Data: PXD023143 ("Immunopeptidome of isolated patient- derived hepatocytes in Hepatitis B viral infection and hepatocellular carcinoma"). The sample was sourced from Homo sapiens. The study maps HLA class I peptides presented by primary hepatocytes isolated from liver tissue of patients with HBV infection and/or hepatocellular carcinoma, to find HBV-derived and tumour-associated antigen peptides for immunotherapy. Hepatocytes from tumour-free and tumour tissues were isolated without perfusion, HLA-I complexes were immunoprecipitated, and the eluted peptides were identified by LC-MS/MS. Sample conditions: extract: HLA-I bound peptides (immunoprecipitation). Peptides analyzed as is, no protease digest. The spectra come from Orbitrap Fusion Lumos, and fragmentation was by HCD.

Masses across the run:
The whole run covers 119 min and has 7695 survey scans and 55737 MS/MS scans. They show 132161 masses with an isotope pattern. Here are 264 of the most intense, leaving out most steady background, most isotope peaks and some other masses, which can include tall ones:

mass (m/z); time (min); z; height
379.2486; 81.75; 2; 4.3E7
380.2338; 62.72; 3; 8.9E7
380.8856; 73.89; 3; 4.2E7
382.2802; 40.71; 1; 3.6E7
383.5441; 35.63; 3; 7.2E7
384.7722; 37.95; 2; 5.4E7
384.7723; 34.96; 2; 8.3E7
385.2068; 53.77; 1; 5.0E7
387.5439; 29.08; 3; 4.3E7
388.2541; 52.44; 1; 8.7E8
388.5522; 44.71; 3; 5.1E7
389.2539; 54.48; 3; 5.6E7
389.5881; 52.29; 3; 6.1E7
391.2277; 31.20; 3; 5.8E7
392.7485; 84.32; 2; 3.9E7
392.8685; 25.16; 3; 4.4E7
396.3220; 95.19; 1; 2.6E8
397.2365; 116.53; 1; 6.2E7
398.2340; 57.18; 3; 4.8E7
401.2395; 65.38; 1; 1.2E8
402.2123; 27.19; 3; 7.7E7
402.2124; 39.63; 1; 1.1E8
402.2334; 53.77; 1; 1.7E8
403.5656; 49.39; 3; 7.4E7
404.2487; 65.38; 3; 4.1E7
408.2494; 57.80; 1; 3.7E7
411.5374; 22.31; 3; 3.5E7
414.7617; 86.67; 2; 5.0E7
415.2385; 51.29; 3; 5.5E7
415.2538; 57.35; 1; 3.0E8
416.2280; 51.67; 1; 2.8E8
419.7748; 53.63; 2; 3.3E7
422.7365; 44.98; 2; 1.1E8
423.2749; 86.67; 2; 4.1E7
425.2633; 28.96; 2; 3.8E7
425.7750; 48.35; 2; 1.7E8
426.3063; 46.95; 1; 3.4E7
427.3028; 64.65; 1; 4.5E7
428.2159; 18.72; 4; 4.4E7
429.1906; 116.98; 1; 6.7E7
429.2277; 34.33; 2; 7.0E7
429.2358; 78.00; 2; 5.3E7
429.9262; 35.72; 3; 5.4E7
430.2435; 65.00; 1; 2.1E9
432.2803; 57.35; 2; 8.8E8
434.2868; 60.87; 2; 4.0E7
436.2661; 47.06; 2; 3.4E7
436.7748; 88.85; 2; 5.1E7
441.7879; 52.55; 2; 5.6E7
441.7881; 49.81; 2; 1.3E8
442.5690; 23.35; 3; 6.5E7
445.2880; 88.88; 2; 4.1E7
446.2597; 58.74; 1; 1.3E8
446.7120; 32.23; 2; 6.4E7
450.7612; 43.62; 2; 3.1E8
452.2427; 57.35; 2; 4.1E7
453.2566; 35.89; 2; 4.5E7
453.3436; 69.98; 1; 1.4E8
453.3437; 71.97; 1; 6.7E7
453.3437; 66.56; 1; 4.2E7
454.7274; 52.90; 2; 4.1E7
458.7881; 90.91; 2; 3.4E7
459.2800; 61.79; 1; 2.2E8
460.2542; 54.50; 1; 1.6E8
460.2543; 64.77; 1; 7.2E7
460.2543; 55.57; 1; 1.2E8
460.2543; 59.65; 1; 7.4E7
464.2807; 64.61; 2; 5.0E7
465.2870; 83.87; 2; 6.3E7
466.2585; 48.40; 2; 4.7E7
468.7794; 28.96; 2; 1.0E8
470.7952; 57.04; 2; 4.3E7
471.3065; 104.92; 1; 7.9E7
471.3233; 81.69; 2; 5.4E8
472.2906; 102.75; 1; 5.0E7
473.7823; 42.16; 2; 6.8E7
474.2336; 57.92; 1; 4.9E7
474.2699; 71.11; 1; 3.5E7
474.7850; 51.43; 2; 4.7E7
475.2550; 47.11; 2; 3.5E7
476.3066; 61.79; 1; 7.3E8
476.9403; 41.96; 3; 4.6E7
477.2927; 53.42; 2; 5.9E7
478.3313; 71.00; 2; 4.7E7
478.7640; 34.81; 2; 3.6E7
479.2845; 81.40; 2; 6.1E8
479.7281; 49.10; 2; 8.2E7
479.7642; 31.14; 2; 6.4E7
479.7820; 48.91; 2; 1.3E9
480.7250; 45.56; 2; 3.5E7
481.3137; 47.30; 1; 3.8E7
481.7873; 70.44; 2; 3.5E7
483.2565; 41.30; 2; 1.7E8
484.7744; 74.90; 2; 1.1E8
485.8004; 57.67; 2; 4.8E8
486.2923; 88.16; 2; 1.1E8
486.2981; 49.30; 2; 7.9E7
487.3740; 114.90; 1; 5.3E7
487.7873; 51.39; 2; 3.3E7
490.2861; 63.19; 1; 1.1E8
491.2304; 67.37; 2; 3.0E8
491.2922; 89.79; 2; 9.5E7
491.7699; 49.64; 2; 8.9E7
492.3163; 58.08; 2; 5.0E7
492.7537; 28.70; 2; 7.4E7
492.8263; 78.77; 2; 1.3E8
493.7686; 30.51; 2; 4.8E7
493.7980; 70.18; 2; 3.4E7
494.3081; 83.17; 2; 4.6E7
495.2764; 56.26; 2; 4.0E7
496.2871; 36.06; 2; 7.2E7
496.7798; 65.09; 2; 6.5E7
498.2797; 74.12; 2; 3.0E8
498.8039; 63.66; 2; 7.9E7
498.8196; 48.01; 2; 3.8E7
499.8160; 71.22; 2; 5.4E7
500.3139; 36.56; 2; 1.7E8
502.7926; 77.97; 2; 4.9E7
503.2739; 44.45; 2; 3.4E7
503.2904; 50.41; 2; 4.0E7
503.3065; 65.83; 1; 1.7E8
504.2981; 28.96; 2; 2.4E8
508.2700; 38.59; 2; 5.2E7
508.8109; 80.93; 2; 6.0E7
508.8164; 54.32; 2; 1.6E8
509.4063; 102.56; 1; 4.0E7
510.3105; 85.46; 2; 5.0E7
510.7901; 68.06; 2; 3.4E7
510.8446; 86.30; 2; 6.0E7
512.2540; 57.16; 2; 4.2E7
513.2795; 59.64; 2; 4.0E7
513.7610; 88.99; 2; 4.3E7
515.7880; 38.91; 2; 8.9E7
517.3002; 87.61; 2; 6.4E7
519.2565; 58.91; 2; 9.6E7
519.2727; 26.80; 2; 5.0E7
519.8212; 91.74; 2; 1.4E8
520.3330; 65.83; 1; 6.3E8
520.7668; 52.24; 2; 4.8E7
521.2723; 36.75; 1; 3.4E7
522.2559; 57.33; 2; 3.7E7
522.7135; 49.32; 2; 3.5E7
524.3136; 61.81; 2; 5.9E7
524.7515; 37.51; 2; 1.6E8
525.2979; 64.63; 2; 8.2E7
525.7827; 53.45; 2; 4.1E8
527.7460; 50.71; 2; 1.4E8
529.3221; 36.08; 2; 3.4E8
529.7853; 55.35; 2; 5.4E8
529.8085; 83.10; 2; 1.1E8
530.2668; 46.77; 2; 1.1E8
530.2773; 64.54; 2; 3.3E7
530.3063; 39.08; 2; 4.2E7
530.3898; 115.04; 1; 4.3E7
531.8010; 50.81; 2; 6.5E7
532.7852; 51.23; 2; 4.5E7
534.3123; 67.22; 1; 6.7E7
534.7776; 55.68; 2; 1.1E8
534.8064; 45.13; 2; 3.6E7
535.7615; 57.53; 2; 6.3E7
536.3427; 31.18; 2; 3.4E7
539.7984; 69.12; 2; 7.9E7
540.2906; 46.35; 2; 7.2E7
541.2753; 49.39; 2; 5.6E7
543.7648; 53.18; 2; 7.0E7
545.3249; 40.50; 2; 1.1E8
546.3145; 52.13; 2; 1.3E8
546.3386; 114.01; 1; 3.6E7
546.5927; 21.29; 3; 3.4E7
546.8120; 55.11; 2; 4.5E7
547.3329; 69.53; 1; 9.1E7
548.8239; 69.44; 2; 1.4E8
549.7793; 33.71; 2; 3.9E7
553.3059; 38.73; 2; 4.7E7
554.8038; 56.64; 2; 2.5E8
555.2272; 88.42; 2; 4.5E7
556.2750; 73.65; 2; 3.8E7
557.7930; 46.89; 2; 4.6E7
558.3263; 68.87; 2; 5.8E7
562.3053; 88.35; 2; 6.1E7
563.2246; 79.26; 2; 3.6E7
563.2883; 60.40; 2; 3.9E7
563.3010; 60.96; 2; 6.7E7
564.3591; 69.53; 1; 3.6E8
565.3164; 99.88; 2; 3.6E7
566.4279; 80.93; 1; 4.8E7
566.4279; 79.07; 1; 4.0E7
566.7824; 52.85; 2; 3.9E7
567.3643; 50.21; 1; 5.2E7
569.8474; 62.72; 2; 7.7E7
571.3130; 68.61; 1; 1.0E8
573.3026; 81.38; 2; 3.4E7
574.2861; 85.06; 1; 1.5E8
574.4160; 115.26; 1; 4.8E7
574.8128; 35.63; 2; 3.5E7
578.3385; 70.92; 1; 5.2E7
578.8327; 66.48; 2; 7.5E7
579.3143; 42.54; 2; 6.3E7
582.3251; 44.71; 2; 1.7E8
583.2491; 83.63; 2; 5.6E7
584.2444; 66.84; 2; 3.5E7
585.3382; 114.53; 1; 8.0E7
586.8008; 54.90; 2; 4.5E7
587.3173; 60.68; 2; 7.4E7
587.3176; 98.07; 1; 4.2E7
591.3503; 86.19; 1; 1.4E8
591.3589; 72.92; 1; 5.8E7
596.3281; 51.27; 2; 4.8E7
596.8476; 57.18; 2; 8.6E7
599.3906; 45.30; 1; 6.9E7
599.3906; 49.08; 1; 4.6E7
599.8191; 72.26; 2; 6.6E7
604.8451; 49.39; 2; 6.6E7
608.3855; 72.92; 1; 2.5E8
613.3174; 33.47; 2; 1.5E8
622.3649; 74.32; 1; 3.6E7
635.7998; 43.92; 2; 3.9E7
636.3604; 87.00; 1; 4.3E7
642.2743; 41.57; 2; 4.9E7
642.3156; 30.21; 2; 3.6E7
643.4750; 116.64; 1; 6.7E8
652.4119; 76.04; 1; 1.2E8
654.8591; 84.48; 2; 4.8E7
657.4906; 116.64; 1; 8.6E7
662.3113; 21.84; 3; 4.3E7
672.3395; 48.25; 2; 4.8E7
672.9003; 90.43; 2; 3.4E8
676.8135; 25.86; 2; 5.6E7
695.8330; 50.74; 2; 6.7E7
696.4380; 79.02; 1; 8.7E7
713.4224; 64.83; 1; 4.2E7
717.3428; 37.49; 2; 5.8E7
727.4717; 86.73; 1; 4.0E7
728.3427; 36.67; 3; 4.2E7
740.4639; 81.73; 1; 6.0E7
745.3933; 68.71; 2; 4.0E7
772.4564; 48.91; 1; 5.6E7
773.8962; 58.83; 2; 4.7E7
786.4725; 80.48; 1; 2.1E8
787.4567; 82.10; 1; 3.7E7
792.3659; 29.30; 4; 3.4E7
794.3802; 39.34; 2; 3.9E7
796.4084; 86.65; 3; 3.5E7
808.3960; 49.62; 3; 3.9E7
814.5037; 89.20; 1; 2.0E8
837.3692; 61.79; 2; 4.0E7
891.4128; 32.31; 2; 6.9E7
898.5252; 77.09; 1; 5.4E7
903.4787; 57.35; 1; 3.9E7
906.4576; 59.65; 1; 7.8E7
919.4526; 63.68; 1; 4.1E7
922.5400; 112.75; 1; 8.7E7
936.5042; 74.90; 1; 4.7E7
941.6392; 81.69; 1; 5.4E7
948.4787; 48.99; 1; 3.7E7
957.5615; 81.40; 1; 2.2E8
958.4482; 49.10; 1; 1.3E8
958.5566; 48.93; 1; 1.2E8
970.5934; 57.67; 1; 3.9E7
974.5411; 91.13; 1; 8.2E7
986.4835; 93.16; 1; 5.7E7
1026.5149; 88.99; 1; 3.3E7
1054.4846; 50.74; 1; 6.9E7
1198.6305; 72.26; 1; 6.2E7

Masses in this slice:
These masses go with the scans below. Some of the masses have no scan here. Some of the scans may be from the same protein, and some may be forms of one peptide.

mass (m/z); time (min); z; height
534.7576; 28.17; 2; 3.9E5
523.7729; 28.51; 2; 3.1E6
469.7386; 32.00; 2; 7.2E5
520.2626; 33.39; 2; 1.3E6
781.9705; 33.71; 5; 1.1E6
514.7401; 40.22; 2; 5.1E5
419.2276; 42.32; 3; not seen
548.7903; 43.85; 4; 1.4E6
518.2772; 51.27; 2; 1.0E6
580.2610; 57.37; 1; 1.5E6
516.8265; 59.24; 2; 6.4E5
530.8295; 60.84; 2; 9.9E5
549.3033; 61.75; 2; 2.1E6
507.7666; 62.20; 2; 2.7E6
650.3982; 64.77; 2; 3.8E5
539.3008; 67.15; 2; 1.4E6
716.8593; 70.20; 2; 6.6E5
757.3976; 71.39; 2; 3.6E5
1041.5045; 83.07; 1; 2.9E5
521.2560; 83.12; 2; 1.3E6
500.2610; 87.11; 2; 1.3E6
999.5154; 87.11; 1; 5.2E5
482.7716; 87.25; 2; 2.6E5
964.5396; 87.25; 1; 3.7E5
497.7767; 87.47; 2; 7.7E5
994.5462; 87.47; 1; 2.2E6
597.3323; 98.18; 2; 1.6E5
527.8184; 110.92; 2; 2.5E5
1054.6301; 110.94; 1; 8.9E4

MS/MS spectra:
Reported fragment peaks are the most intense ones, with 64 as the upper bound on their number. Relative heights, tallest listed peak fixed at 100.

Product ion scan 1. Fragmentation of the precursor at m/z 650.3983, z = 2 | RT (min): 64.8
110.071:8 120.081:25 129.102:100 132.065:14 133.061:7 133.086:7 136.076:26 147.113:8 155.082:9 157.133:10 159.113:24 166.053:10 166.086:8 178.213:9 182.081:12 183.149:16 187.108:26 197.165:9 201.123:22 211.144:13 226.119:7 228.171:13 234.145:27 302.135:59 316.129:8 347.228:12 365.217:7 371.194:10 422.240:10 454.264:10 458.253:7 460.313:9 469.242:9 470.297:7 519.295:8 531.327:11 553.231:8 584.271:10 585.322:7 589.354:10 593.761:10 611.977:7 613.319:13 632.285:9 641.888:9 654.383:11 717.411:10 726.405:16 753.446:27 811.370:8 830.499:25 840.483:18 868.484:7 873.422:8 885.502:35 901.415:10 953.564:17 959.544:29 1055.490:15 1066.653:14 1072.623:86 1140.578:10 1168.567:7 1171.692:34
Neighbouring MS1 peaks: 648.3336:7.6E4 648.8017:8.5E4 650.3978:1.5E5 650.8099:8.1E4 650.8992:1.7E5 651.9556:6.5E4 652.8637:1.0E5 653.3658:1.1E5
Likeliest peptide: KVIELQEIISK
Estimated probability: 0.99
Runners-up: nothing close
Protein: Liprin-alpha-1 (PPFIA1, Q13136)
Peak identities:
y1	147.113
y2	234.145
y3	347.228
y4	460.313
y5	589.354
y6	717.411
y7	830.499
y8	959.544
y9	1072.623
y10	1171.692
b2	228.171
b4	470.297
b7	840.483
b8	953.564
b9	1066.653
y1-H2O	129.102
b2-NH3	211.144
prec-NH3^2	641.888
internal ELQ	371.194

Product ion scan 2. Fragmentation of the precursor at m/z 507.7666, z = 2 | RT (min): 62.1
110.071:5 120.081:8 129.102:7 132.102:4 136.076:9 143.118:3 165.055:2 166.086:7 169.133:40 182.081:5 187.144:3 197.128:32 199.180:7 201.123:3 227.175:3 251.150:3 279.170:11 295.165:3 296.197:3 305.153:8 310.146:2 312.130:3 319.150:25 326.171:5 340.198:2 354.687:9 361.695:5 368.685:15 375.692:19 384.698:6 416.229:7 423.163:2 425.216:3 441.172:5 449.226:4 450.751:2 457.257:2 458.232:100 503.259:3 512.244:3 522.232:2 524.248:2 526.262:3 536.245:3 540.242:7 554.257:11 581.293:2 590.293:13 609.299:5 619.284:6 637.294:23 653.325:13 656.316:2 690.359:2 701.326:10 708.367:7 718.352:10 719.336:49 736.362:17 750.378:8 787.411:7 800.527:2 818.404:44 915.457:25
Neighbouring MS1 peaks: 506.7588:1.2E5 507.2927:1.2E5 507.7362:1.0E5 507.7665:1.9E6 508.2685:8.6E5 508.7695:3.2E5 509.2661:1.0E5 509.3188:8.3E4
Likeliest peptide: VPVESSHLF
Estimated probability: 0.99
Runners-up: nothing close
Protein: Arylacetamide deacetylase (AADAC, P22760)
Peak identities:
y1	166.086
y2	279.170
y3	416.229
y4	503.259
y5	590.293
y6	719.336
y7	818.404
y8	915.457
y8^2	458.232
b2	197.128
b3	296.197
b7	736.362
b7^2	368.685
y6-H2O	701.326
y8-H2O^2	449.226
b6-H2O	581.293
b7-H2O	718.352
a2	169.133
a7	708.367
internal HL	251.150
internal SSH	312.130
internal PVE	326.171
internal SSHL	425.216
internal ESSH	441.172
internal PVESSH	637.294
imm(H)	110.071
imm(F)	120.081

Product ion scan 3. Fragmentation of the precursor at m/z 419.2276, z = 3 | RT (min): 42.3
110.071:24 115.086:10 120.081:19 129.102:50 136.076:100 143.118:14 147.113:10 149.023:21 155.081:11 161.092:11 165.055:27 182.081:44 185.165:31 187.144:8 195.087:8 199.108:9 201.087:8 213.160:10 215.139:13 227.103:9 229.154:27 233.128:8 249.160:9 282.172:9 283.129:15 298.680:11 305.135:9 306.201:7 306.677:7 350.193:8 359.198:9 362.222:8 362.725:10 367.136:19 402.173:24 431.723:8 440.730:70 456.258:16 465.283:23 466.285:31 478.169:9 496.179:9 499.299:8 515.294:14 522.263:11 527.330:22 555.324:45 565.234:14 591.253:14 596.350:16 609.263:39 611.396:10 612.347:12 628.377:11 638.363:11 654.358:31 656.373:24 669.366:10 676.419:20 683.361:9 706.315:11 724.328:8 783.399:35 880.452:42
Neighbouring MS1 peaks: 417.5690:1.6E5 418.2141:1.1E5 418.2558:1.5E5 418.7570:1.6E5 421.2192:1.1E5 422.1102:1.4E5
Likeliest peptide: VLYPETSRKY
Estimated probability: 0.99
Runners-up: nothing close
Protein: Torsin-4A (TOR4A, Q9NXH8)
Peak identities:
y1	182.081
y5	654.358
y6	783.399
y7	880.452
y7^2	440.730
y8^2	522.263
b2	213.160
y7-H2O^2	431.723
a2	185.165
imm(Y)	136.076

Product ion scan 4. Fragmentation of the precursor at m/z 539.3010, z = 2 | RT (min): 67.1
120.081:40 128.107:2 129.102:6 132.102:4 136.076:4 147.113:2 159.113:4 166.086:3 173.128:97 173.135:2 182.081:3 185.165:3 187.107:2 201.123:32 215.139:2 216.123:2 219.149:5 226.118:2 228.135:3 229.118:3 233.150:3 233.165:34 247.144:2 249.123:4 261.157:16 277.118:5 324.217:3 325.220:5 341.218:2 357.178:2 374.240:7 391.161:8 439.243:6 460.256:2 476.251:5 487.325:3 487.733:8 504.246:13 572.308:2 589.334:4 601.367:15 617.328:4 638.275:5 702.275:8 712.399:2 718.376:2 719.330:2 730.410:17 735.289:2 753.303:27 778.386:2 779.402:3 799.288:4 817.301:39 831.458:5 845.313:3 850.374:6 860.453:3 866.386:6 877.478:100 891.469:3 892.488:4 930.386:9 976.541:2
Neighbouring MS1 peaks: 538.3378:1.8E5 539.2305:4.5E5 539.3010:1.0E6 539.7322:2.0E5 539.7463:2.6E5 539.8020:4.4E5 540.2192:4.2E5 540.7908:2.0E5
Likeliest peptide: TVFENLINK
Estimated probability: 0.99
Runners-up: nothing close
Protein: Exportin-6 (XPO6, Q96QU8)
Peak identities:
y1	147.113
y2	261.157
y3	374.240
y4	487.325
y5	601.367
y6	730.410
y7	877.478
y7^2	439.243
y8	976.541
b2	201.123
y1-H2O	129.102
y6-H2O	712.399
y7-NH3	860.453
a2	173.128
internal VF-CO	219.149
internal NL	228.135
internal VF	247.144
internal FE-CO	249.123
internal FE	277.118
internal NLI	341.218
internal ENL	357.178
internal FEN	391.161
internal FENL	504.246
imm(F)	120.081

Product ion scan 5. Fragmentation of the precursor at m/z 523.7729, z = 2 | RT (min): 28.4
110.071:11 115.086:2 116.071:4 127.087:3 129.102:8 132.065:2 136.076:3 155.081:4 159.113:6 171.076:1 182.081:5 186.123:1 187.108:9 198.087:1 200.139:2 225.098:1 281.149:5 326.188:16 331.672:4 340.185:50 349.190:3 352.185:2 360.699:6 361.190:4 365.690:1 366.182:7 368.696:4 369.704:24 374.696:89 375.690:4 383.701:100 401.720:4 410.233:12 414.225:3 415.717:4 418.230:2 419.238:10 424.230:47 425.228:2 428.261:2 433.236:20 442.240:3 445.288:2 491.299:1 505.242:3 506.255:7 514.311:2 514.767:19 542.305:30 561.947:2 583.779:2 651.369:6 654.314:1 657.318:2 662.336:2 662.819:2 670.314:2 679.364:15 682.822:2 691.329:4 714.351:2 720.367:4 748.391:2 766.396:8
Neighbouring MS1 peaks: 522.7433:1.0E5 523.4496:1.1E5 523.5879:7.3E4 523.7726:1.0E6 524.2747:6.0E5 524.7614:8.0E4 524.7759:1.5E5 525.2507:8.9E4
Likeliest peptide: RAVTNHSVY
Estimated probability: 0.98
Runners-up: nothing close
Protein: L-xylulose reductase (DCXR, Q7Z4W1)
Peak identities:
y1	182.081
y2	281.149
y4	505.242
b4	428.261
b5	542.305
b6	679.364
b6^2	340.185
b7	766.396
b7^2	383.701
b8^2	433.236
b6-NH3	662.336
b6-NH3^2	331.672
b7-H2O	748.391
b7-H2O^2	374.696
b8-H2O^2	424.230
a5	514.311
a6	651.369
prec-H2O^2	514.767
internal SV-CO	159.113
internal SV	187.108
internal HS	225.098
imm(H)	110.071
imm(Y)	136.076

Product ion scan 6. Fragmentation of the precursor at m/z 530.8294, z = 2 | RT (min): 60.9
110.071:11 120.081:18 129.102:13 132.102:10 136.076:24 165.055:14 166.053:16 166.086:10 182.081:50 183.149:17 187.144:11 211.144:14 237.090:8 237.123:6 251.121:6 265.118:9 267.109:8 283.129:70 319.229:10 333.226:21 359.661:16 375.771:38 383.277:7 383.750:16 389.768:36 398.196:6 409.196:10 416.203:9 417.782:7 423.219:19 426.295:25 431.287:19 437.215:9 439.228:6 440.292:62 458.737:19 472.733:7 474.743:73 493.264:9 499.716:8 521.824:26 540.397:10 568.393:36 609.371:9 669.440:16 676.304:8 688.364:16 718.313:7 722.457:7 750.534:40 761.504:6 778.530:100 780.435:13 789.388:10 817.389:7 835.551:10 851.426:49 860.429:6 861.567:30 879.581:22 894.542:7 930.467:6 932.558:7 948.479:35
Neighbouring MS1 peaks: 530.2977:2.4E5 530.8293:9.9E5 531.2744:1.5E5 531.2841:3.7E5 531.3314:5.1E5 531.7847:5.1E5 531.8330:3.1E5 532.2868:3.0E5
Likeliest peptide: KLRGLPLTY
Estimated probability: 0.99
Runners-up: nothing close
Protein: Arylacetamide deacetylase (AADAC, P22760)
Peak identities:
y1	182.081
y2	283.129
y4	493.264
y8	932.558
b5	568.393
b6^2	333.226
b7	778.530
b7^2	389.768
b8	879.581
b8^2	440.292
y2-H2O	265.118
b7-NH3	761.504
b8-H2O	861.567
b8-H2O^2	431.287
a5	540.397
a7	750.534
prec-H2O^2	521.824
internal LP-CO	183.149
internal LP	211.144
imm(Y)	136.076

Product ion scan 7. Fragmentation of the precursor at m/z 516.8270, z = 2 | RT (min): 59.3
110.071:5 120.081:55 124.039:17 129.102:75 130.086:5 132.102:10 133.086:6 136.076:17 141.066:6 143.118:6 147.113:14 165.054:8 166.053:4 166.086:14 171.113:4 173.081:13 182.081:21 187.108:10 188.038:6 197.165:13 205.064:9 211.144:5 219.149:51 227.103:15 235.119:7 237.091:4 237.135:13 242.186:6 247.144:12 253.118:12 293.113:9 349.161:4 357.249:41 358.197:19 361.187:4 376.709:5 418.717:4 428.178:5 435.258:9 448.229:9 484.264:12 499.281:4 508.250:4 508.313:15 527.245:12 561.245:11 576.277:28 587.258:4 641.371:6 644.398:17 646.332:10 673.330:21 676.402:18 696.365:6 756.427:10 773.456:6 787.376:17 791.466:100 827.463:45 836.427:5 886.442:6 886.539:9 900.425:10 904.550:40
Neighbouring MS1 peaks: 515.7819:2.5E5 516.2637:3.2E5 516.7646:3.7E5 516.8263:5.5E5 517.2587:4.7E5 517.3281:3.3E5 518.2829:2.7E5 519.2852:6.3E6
Likeliest peptide: KIFSSLPLK
Estimated probability: 0.99
Runners-up: nothing close
Protein: Retroelement silencing factor 1 (RESF1, Q9HCM1)
Peak identities:
y1	147.113
y3	357.249
y6	644.398
y7	791.466
y8	904.550
b2	242.186
b6	676.402
b7	773.456
b8	886.539
y1-H2O	129.102
y1-NH3	130.086
b7-NH3	756.427
b8-NH3^2	435.258
prec-NH3^2	508.313
imm(F)	120.081
Probable second peptide in the scan: GM[Oxidation]AERIPEL, charge 2, m/z 516.26; its peaks: y1 132.102, b2 205.064, y3 358.197, b5 561.245, y7 827.463, b8 900.425

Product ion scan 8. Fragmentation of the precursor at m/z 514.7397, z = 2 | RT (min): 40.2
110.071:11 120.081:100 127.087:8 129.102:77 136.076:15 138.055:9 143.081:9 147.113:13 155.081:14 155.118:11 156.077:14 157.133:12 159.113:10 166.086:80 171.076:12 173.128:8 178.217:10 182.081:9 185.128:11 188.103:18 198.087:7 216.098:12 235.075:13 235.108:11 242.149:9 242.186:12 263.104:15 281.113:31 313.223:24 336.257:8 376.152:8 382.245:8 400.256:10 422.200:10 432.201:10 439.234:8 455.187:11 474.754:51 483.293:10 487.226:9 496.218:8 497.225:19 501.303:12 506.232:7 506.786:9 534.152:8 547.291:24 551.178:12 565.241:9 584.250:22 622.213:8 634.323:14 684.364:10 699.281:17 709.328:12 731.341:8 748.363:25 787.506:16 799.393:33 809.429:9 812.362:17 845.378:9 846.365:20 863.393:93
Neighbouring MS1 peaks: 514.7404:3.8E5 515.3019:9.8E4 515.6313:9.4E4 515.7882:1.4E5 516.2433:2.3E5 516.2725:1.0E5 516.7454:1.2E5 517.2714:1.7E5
Likeliest peptide: KLASM[Oxidation]SNDF
Estimated probability: 0.99
Runners-up: nothing close
Protein: Syntaxin-5 (STX5, Q13190)
Peak identities:
y1	166.086
y2	281.113
b2	242.186
b3	313.223
b4	400.256
b5	547.291
b6	634.323
b7	748.363
b8	863.393
b8^2	432.201
y2-H2O	263.104
b4-H2O	382.245
b5-CH4SO	483.293
b7-CH4SO	684.364
b7-NH3	731.341
b8-CH4SO	799.393
b8-H2O	845.378
b8-NH3	846.365
prec-NH3^2	506.232
internal LA-CO	157.133
internal LA	185.128
internal SM[Oxidation]	235.075
imm(F)	120.081

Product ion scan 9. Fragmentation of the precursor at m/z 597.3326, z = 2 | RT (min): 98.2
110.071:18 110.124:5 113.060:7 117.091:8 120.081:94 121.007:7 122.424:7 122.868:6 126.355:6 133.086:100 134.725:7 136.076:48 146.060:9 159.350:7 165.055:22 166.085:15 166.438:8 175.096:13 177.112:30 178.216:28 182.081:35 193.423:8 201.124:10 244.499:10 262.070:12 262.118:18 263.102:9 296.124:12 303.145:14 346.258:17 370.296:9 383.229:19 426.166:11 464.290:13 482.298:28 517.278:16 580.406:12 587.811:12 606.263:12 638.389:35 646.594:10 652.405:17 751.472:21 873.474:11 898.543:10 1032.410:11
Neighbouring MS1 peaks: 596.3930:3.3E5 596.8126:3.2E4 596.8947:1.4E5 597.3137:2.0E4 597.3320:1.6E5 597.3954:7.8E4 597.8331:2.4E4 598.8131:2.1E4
Likeliest peptide: VPVSVVGIFNY
Estimated probability: 0.99
Runners-up: nothing close
Protein: Selenocysteine insertion sequence-binding protein 2-like (SECISBP2L, Q93073)
Peak identities:
y1	182.081
y2	296.124
b4	383.229
b5	482.298
b7	638.389
b8	751.472
b9	898.543
y3-NH3	426.166
b5-H2O	464.290
imm(F)	120.081
imm(Y)	136.076

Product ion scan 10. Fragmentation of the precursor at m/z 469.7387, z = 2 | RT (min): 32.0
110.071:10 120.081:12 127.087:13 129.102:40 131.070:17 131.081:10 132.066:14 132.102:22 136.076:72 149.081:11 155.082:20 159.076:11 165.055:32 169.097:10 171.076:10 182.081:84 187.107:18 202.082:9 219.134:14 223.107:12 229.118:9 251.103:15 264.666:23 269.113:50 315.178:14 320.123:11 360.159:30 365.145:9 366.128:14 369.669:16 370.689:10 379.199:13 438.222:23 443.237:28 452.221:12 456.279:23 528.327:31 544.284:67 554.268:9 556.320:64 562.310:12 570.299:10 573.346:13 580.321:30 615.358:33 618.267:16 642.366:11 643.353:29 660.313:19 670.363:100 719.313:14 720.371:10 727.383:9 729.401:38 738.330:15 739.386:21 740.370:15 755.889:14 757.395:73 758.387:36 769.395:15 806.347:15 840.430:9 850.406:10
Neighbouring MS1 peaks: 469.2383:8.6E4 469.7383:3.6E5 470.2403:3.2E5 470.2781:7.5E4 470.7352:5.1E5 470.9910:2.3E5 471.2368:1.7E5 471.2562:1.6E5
Likeliest peptide: ASRQINSY
Estimated probability: 0.99
Runners-up: nothing close
Protein: Corticosteroid-binding globulin (SERPINA6, P08185)
Peak identities:
y1	182.081
y2	269.113
b2	159.076
b3	315.178
b4	443.237
b5	556.320
b6	670.363
b7	757.395
b7^2	379.199
y2-H2O	251.103
y3-H2O	365.145
y3-NH3	366.128
y7-NH3	850.406
b7-H2O	739.386
b7-NH3	740.370
b7-NH3^2	370.689
a2	131.081
a5	528.327
a6	642.366
a7	729.401
internal NS	202.082
imm(Y)	136.076

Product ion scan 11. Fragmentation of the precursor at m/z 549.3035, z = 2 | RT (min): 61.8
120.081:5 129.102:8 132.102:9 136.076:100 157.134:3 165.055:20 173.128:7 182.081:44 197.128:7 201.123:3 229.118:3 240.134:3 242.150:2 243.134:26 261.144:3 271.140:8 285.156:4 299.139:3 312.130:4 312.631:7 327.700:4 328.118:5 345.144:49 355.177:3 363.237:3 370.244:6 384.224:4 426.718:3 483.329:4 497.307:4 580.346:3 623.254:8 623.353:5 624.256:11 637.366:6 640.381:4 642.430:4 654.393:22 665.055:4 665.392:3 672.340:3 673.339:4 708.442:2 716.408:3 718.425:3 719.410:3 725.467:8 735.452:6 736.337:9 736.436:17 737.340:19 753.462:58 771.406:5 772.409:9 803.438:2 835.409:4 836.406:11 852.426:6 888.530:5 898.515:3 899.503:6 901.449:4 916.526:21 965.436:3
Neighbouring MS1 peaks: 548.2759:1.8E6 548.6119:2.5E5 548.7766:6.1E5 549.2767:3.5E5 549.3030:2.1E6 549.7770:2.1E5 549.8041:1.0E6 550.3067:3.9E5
Likeliest peptide: KQILNGVYY
Estimated probability: 0.99
Runners-up: nothing close
Protein: Death-associated protein kinase 1 (DAPK1, P53355)
Peak identities:
y1	182.081
y2	345.144
b3	370.244
b4	483.329
b6	654.393
b6^2	327.700
b7	753.462
b8	916.526
b2-NH3	240.134
b5-NH3	580.346
b6-NH3	637.366
b7-H2O	735.452
b7-NH3	736.436
b8-H2O	898.515
b8-NH3	899.503
a7	725.467
a8	888.530
internal QI	242.150
internal NGV	271.140
internal LNG	285.156
internal LNGV	384.224
imm(Y)	136.076

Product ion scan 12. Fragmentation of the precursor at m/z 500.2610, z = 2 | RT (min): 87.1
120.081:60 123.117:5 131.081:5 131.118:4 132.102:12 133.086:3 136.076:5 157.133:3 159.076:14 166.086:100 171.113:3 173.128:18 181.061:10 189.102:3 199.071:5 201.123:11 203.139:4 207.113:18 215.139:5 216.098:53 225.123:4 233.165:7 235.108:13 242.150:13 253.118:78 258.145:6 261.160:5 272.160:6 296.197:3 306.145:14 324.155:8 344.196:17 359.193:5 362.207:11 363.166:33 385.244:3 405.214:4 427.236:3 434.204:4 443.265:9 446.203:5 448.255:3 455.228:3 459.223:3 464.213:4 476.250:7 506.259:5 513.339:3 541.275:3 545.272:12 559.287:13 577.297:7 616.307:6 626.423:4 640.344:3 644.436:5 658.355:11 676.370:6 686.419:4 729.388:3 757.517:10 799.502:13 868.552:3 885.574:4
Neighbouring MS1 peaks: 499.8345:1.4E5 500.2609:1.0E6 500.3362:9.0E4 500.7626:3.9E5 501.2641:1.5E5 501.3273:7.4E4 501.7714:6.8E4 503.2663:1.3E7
Likeliest peptide: SQFITVASF
Estimated probability: 0.99
Runners-up: nothing close
Protein: Disheveled-associated activator of morphogenesis 1 (DAAM1, Q9Y4D1)
Peak identities:
y1	166.086
y2	253.118
y3	324.155
b2	216.098
b3	363.166
b4	476.250
b5	577.297
b6	676.370
y2-H2O	235.108
y3-H2O	306.145
y4-H2O	405.214
y5-H2O	506.259
b2-NH3	199.071
b4-NH3	459.223
b5-H2O	559.287
b6-H2O	658.355
b7-H2O	729.388
a4	448.255
internal AS-CO	131.081
internal AS	159.076
internal VA	171.113
internal TV-CO	173.128
internal TV	201.123
internal IT	215.139
internal FI-CO	233.165
internal VAS	258.145
internal FI	261.160
internal TVA	272.160
internal FIT-H2O	344.196
internal TVAS	359.193
internal FIT	362.207
internal ITVA	385.244
imm(F)	120.081

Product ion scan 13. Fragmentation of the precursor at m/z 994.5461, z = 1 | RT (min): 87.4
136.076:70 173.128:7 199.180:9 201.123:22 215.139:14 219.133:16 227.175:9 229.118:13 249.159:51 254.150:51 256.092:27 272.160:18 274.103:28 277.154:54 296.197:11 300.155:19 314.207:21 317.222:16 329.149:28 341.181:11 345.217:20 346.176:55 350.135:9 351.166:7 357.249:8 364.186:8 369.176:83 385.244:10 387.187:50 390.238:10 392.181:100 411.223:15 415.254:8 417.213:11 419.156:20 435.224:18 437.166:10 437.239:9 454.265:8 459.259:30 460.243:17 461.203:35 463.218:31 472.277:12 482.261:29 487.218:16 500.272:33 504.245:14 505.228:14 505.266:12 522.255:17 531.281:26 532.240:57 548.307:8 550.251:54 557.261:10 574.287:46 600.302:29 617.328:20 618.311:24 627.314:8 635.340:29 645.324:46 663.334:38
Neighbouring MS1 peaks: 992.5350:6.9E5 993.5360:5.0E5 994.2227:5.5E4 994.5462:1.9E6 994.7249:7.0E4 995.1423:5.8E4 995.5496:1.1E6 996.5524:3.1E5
Likeliest peptide: YLDASLITV
Estimated probability: 0.98
Runners-up: nothing close
Protein: ATP-dependent RNA helicase DHX8 (DHX8, Q14562)
Peak identities:
y2	219.133
b2	277.154
b3	392.181
b4	463.218
b5	550.251
b6	663.334
y2-H2O	201.123
y3-H2O	314.207
b5-H2O	532.240
b6-H2O	645.324
a2	249.159
a3	364.186
a4	435.224
a5	522.255
a6	635.340
internal ASL-H2O	254.150
internal DAS-H2O	256.092
internal ASL	272.160
internal DAS	274.103
internal LDA	300.155
internal ASLI	385.244
internal LDAS	387.187
internal SLIT	415.254
imm(Y)	136.076

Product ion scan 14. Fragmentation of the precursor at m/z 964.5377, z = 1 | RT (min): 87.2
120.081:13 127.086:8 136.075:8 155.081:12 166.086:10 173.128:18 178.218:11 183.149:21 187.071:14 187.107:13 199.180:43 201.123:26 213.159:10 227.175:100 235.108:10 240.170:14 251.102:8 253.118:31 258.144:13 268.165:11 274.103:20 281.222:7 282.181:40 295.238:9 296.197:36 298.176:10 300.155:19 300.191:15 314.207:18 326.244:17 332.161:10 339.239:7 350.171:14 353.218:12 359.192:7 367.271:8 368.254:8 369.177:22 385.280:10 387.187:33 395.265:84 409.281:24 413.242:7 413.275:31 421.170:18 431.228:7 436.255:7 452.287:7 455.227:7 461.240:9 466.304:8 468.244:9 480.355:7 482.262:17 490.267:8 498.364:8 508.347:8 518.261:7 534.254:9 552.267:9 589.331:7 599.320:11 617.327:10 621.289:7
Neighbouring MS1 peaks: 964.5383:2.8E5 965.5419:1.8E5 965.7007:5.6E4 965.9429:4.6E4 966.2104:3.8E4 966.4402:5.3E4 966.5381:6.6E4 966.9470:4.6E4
Likeliest peptide: ILVSIGESF
Estimated probability: 0.99
Runners-up: nothing close
Protein: Retinoblastoma-associated protein (RB1, P06400)
Peak identities:
y1	166.086
y2	253.118
y5	552.267
b2	227.175
b3	326.244
b4	413.275
y2-H2O	235.108
y4-H2O	421.170
y5-H2O	534.254
y6-H2O	621.289
b4-H2O	395.265
b5-H2O	508.347
a2	199.180
a4	385.280
internal SIG	258.144
internal GES	274.103
internal LVS-H2O	282.181
internal IGE	300.155
internal LVS	300.191
internal SIGE	387.187
imm(F)	120.081

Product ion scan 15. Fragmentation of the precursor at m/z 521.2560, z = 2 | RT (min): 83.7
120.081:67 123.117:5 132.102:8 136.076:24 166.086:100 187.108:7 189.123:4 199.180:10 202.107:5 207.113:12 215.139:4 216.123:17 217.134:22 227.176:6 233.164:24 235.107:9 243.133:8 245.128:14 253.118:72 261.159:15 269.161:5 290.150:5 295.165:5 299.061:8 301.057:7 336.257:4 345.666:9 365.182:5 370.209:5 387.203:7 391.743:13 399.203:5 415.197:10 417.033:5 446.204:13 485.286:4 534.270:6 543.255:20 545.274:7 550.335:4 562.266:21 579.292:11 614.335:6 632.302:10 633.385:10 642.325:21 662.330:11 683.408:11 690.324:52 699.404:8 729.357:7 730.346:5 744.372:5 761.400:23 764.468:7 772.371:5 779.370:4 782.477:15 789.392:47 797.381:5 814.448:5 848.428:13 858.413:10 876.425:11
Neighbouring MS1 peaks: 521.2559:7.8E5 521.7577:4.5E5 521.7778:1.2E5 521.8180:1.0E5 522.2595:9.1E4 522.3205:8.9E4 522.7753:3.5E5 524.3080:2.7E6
Likeliest peptide: FPPGYQVSF
Estimated probability: 0.98
Runners-up: nothing close
Protein: Low affinity immunoglobulin gamma Fc region receptor III-A (FCGR3A, P08637)
Peak identities:
y1	166.086
y2	253.118
y7	797.381
b2	245.128
b4	399.203
b5	562.266
b6	690.324
b7	789.392
b8	876.425
y2-H2O	235.107
y7-H2O	779.370
b7-NH3	772.371
b8-H2O	858.413
a2	217.134
a5	534.270
a6	662.330
a7	761.400
a8	848.428
internal VS	187.108
internal PPGY	415.197
internal PGYQ	446.204
internal PPGYQ	543.255
internal PGYQV	545.274
internal PGYQVS	632.302
internal PPGYQV	642.325
imm(F)	120.081
imm(Y)	136.076

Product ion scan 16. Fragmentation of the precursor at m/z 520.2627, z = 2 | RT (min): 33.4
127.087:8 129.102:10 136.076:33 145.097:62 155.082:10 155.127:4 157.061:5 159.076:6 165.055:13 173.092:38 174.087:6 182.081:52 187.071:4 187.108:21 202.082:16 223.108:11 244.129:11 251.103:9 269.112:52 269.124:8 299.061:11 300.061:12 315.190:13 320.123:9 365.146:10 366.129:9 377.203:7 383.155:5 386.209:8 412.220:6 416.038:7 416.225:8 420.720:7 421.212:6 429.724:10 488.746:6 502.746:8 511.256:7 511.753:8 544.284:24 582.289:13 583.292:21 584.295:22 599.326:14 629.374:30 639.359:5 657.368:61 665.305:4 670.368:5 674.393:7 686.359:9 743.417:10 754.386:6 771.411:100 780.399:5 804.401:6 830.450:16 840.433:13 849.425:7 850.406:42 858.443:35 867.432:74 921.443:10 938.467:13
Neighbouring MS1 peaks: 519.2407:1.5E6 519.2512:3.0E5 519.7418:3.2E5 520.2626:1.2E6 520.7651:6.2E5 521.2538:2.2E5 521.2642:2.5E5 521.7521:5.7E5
Against scan 10, the neutral mass is about 101.05 Da heavier. Shared peaks include scan 10's y1 and y2. Moved by the same mass: that scan's b3 to 416.225 (b4 here), b4 to 544.284 (b5 here), b5 to 657.368 (b6 here), b6 to 771.411 (b7 here), b7 to 858.443 (b8 here).
Likeliest peptide: TASRQINSY
Estimated probability: 0.99
Runners-up: nothing close
Protein: Corticosteroid-binding globulin (SERPINA6, P08185)
Peak identities:
y1	182.081
y2	269.112
y3	383.155
y6	780.399
y7	867.432
y8	938.467
b2	173.092
b4	416.225
b5	544.284
b6	657.368
b7	771.411
b7^2	386.209
b8	858.443
b8^2	429.724
y2-H2O	251.103
y3-H2O	365.146
y3-NH3	366.129
y7-H2O	849.425
y7-NH3	850.406
y8-NH3	921.443
b2-H2O	155.082
b6-H2O	639.359
b7-NH3	754.386
b7-H2O^2	377.203
b8-H2O	840.433
b8-H2O^2	420.720
b8-NH3^2	421.212
a2	145.097
a6	629.374
a7	743.417
a8	830.450
prec-H2O^2	511.256
prec-NH3^2	511.753
internal AS	159.076
internal NS-CO	174.087
internal NS	202.082
imm(Y)	136.076

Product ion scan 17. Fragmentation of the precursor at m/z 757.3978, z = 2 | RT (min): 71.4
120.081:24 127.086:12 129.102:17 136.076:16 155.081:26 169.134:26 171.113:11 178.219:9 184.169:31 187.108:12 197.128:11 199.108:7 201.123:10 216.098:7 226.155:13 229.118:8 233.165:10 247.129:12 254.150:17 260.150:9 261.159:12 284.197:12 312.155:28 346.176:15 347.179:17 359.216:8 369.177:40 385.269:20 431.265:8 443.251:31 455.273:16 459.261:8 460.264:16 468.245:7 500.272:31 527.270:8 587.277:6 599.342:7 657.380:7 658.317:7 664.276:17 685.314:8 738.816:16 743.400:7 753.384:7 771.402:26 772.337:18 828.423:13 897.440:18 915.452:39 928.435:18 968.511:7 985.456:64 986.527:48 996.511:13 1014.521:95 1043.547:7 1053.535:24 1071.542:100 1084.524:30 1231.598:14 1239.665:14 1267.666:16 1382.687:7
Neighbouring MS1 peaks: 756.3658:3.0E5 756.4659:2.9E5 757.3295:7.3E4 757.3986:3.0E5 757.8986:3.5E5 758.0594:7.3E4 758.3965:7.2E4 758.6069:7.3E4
Likeliest peptide: EATERALGSVGPVDL
Estimated probability: 0.99
Runners-up: nothing close
Protein: L-xylulose reductase (DCXR, Q7Z4W1)
Peak identities:
y2	247.129
y4	443.251
y5	500.272
y6	599.342
y8	743.400
b5	587.277
b6	658.317
b7	771.402
b8	828.423
b9	915.452
b10	1014.521
b11	1071.542
b13	1267.666
b14	1382.687
y2-H2O	229.118
b7-H2O	753.384
b9-H2O	897.440
b10-H2O	996.511
b11-H2O	1053.535
b11-H2O^2	527.270
a10	986.527
a11	1043.547
a13	1239.665
internal VGP	254.150
internal PVD	312.155
internal GPVD	369.177

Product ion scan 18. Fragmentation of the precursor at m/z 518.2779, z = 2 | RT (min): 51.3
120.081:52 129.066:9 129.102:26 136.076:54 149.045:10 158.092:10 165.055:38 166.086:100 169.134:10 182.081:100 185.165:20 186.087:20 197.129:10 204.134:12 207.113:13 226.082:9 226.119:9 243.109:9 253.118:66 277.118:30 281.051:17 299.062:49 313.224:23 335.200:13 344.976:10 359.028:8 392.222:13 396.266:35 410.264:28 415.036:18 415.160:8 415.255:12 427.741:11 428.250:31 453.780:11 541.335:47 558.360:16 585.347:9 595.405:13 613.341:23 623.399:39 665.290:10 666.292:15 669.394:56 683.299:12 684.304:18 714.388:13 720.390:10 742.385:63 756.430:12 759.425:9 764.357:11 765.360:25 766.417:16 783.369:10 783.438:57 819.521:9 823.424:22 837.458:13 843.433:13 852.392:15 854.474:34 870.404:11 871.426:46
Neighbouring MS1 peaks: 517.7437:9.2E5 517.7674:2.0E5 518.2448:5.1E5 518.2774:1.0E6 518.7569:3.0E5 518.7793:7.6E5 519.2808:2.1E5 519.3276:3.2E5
Likeliest peptide: KAIDIQNAY
Estimated probability: 0.99
Runners-up: nothing close
Protein: Death-associated protein kinase 1 (DAPK1, P53355)
Peak identities:
y1	182.081
y2	253.118
b3	313.224
b4	428.250
b5	541.335
b6	669.394
b6^2	335.200
b7	783.438
b7^2	392.222
b8	854.474
b8^2	427.741
b7-NH3	766.417
imm(Y)	136.076

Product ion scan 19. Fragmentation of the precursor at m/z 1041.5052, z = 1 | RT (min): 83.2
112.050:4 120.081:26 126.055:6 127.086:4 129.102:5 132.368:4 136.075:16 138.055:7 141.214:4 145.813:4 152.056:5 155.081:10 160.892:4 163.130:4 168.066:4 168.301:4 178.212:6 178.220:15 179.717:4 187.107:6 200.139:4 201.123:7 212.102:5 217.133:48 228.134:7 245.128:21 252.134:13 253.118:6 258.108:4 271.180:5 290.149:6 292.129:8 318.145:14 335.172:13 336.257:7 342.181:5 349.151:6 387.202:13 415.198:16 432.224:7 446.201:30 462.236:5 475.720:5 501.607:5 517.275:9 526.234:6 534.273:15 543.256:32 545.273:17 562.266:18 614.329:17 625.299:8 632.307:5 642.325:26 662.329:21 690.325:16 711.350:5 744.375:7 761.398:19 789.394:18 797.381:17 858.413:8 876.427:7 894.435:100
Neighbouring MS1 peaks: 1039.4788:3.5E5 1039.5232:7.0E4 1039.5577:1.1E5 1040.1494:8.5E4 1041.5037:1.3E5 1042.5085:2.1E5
Same neutral mass as scan 15, at another charge. Recurring here: scan 15's b2, b5, b6, b7, b8, y2 and y7.
Likeliest peptide: FPPGYQVSF
Estimated probability: 0.99
Runners-up: nothing close
Protein: Low affinity immunoglobulin gamma Fc region receptor III-A (FCGR3A, P08637)
Peak identities:
y2	253.118
y7	797.381
y8	894.435
b2	245.128
b3	342.181
b5	562.266
b6	690.325
b7	789.394
b8	876.427
y4-H2O	462.236
y5-H2O	625.299
b8-H2O	858.413
a2	217.133
a5	534.273
a6	662.329
a7	761.398
internal PG-CO	127.086
internal PG	155.081
internal VS	187.107
internal QV-CO	200.139
internal QV	228.134
internal PPG	252.134
internal YQ	292.129
internal PGY	318.145
internal GYQ	349.151
internal PPGY	415.198
internal PGYQ	446.201
internal PPGYQ	543.256
internal PGYQV	545.273
internal PGYQVS	632.307
internal PPGYQV	642.325
imm(F)	120.081
imm(Y)	136.075

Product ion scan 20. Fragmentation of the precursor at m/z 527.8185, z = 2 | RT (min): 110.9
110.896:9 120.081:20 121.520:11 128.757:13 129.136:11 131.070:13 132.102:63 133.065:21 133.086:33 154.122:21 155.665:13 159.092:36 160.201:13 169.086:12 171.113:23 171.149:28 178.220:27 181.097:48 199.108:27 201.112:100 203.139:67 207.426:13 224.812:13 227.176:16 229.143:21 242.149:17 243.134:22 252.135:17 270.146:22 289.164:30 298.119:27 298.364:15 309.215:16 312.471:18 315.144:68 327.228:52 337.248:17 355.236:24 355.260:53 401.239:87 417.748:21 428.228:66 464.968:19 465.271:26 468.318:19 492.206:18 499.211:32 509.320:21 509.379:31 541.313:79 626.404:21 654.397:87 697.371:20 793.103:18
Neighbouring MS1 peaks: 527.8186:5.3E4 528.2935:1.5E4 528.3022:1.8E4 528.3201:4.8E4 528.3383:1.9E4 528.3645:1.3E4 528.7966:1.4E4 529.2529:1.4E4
Likeliest peptide: WQLLLPTAL
Estimated probability: 0.99
Runners-up: nothing close
Protein: Low affinity immunoglobulin gamma Fc region receptor III-A (FCGR3A, P08637) (or a close relative)
Peak identities:
y1	132.102
y2	203.139
y4	401.239
b2	315.144
b3	428.228
b4	541.313
b5	654.397
b2-NH3	298.119
a5	626.404
internal PTA-H2O	252.135
internal PTA	270.146
internal QLL	355.236
internal QLLL	468.318
imm(W)	159.092

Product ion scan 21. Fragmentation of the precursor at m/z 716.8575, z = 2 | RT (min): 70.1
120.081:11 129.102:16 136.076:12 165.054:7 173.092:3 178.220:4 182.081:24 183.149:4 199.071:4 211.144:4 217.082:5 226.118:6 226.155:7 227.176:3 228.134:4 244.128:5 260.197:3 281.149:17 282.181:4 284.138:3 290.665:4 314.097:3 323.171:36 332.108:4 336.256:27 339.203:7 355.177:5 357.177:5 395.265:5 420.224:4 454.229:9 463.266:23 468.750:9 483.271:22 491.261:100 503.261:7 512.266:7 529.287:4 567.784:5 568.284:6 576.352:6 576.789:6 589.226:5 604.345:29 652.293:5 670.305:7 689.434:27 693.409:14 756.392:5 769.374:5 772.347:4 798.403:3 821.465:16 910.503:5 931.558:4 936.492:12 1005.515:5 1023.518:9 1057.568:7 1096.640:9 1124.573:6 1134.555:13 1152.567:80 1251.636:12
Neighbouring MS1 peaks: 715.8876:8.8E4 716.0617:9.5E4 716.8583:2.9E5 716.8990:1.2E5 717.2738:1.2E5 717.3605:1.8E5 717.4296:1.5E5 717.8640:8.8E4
Likeliest peptide: KPWAPLQDSEVY
Estimated probability: 0.99
Runners-up: nothing close
Protein: Coiled-coil domain-containing protein 32 (CCDC32, Q9BV29)
Peak identities:
y1	182.081
y2	281.149
b2	226.155
b4	483.271
b6	693.409
b7	821.465
b8	936.492
b8^2	468.750
b9	1023.518
b9^2	512.266
b10	1152.567
b10^2	576.789
b11	1251.636
b9-H2O	1005.515
b9-H2O^2	503.261
b10-H2O	1134.555
b10-H2O^2	567.784
a10	1124.573
internal APL	282.181
internal DSE-H2O	314.097
internal DSE	332.108
internal PLQ	339.203
internal PWA	355.177
internal LQD	357.177
internal PLQD	454.229
internal PLQDSE	670.305
imm(Y)	136.076
b10-H2O^2 iso1	568.284

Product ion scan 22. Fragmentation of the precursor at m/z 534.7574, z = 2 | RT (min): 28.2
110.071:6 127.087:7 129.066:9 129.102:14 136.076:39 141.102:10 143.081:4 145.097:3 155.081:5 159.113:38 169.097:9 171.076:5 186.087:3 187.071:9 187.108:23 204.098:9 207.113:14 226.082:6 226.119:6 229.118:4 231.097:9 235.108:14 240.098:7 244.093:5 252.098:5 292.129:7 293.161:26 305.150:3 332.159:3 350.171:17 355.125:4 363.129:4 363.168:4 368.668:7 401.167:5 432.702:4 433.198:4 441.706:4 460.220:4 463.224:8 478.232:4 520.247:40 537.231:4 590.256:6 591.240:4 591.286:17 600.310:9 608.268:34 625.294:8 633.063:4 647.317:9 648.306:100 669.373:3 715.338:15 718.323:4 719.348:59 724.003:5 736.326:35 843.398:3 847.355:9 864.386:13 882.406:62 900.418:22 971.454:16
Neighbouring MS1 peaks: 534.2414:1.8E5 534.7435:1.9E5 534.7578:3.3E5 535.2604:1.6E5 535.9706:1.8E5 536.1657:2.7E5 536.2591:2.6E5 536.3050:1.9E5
Likeliest peptide: SVYAGAGGSGSR
Estimated probability: 0.98
Runners-up: nothing close
Protein: Keratin, type I cytoskeletal 18 (KRT18, P05783) (or a close relative)
Peak identities:
y5	463.224
y6	520.247
y7	591.286
y8	648.306
y9	719.348
y10	882.406
y10^2	441.706
b2	187.108
b3	350.171
b5	478.232
y10-H2O^2	432.702
y10-NH3^2	433.198
b2-H2O	169.097
b3-H2O	332.159
b5-H2O	460.220
a2	159.113
internal AG	129.066
internal GAG	186.087
internal YA-CO	207.113
internal YA	235.108
internal YAG	292.129
internal YAGA	363.168
imm(Y)	136.076

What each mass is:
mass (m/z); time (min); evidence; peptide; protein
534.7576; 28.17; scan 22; SVYAGAGGSGSR; KRT18 (or a close relative)
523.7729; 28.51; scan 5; RAVTNHSVY; DCXR
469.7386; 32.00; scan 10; ASRQINSY; SERPINA6
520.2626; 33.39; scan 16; TASRQINSY; SERPINA6
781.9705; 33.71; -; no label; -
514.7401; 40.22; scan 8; KLASM[Oxidation]SNDF; STX5
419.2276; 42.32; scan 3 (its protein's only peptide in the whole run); VLYPETSRKY; TOR4A (rests on one peptide)
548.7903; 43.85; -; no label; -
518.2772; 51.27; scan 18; KAIDIQNAY; DAPK1
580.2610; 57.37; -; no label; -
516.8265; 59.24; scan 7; KIFSSLPLK; RESF1
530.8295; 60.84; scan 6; KLRGLPLTY; AADAC
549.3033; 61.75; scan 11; KQILNGVYY; DAPK1
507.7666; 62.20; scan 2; VPVESSHLF; AADAC
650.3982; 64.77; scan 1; KVIELQEIISK; PPFIA1
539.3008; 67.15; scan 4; TVFENLINK; XPO6
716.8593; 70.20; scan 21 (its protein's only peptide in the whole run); KPWAPLQDSEVY; CCDC32 (rests on one peptide)
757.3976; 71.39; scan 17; EATERALGSVGPVDL; DCXR
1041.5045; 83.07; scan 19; FPPGYQVSF; FCGR3A
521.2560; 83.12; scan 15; FPPGYQVSF; FCGR3A
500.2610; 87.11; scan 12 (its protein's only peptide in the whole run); SQFITVASF; DAAM1 (rests on one peptide)
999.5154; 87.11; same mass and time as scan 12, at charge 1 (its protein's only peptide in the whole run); SQFITVASF; DAAM1 (rests on one peptide)
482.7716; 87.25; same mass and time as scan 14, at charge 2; ILVSIGESF; RB1
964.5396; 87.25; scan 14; ILVSIGESF; RB1
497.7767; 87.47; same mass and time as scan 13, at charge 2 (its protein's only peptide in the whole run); YLDASLITV; DHX8 (rests on one peptide)
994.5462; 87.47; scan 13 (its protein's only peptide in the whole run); YLDASLITV; DHX8 (rests on one peptide)
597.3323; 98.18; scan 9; VPVSVVGIFNY; SECISBP2L
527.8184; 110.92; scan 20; WQLLLPTAL; FCGR3A (or a close relative)
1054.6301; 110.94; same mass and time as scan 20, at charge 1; WQLLLPTAL; FCGR3A (or a close relative)

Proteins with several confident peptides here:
- Scans 2 and 6: 2 peptides of Arylacetamide deacetylase (AADAC, P22760). These scans cover residues 270-278 and 328-336 of its 399 residues.
- Scans 5 and 17: 2 peptides of L-xylulose reductase (DCXR, Q7Z4W1). These scans cover residues 65-79 and 141-149 of its 244 residues.
- Scans 10 and 16: 2 peptides of Corticosteroid-binding globulin (SERPINA6, P08185). These scans cover residues 165-173 of its 405 residues.
- Scans 11 and 18: 2 peptides of Death-associated protein kinase 1 (DAPK1, P53355). These scans cover residues 121-129 and 794-802 of its 1430 residues.
- Scans 15, 19 and 20: 2 peptides of Low affinity immunoglobulin gamma Fc region receptor III-A (FCGR3A, P08637). These scans cover residues 2-10 and 203-211 of its 254 residues. 1 of the peptides could also come from a close relative.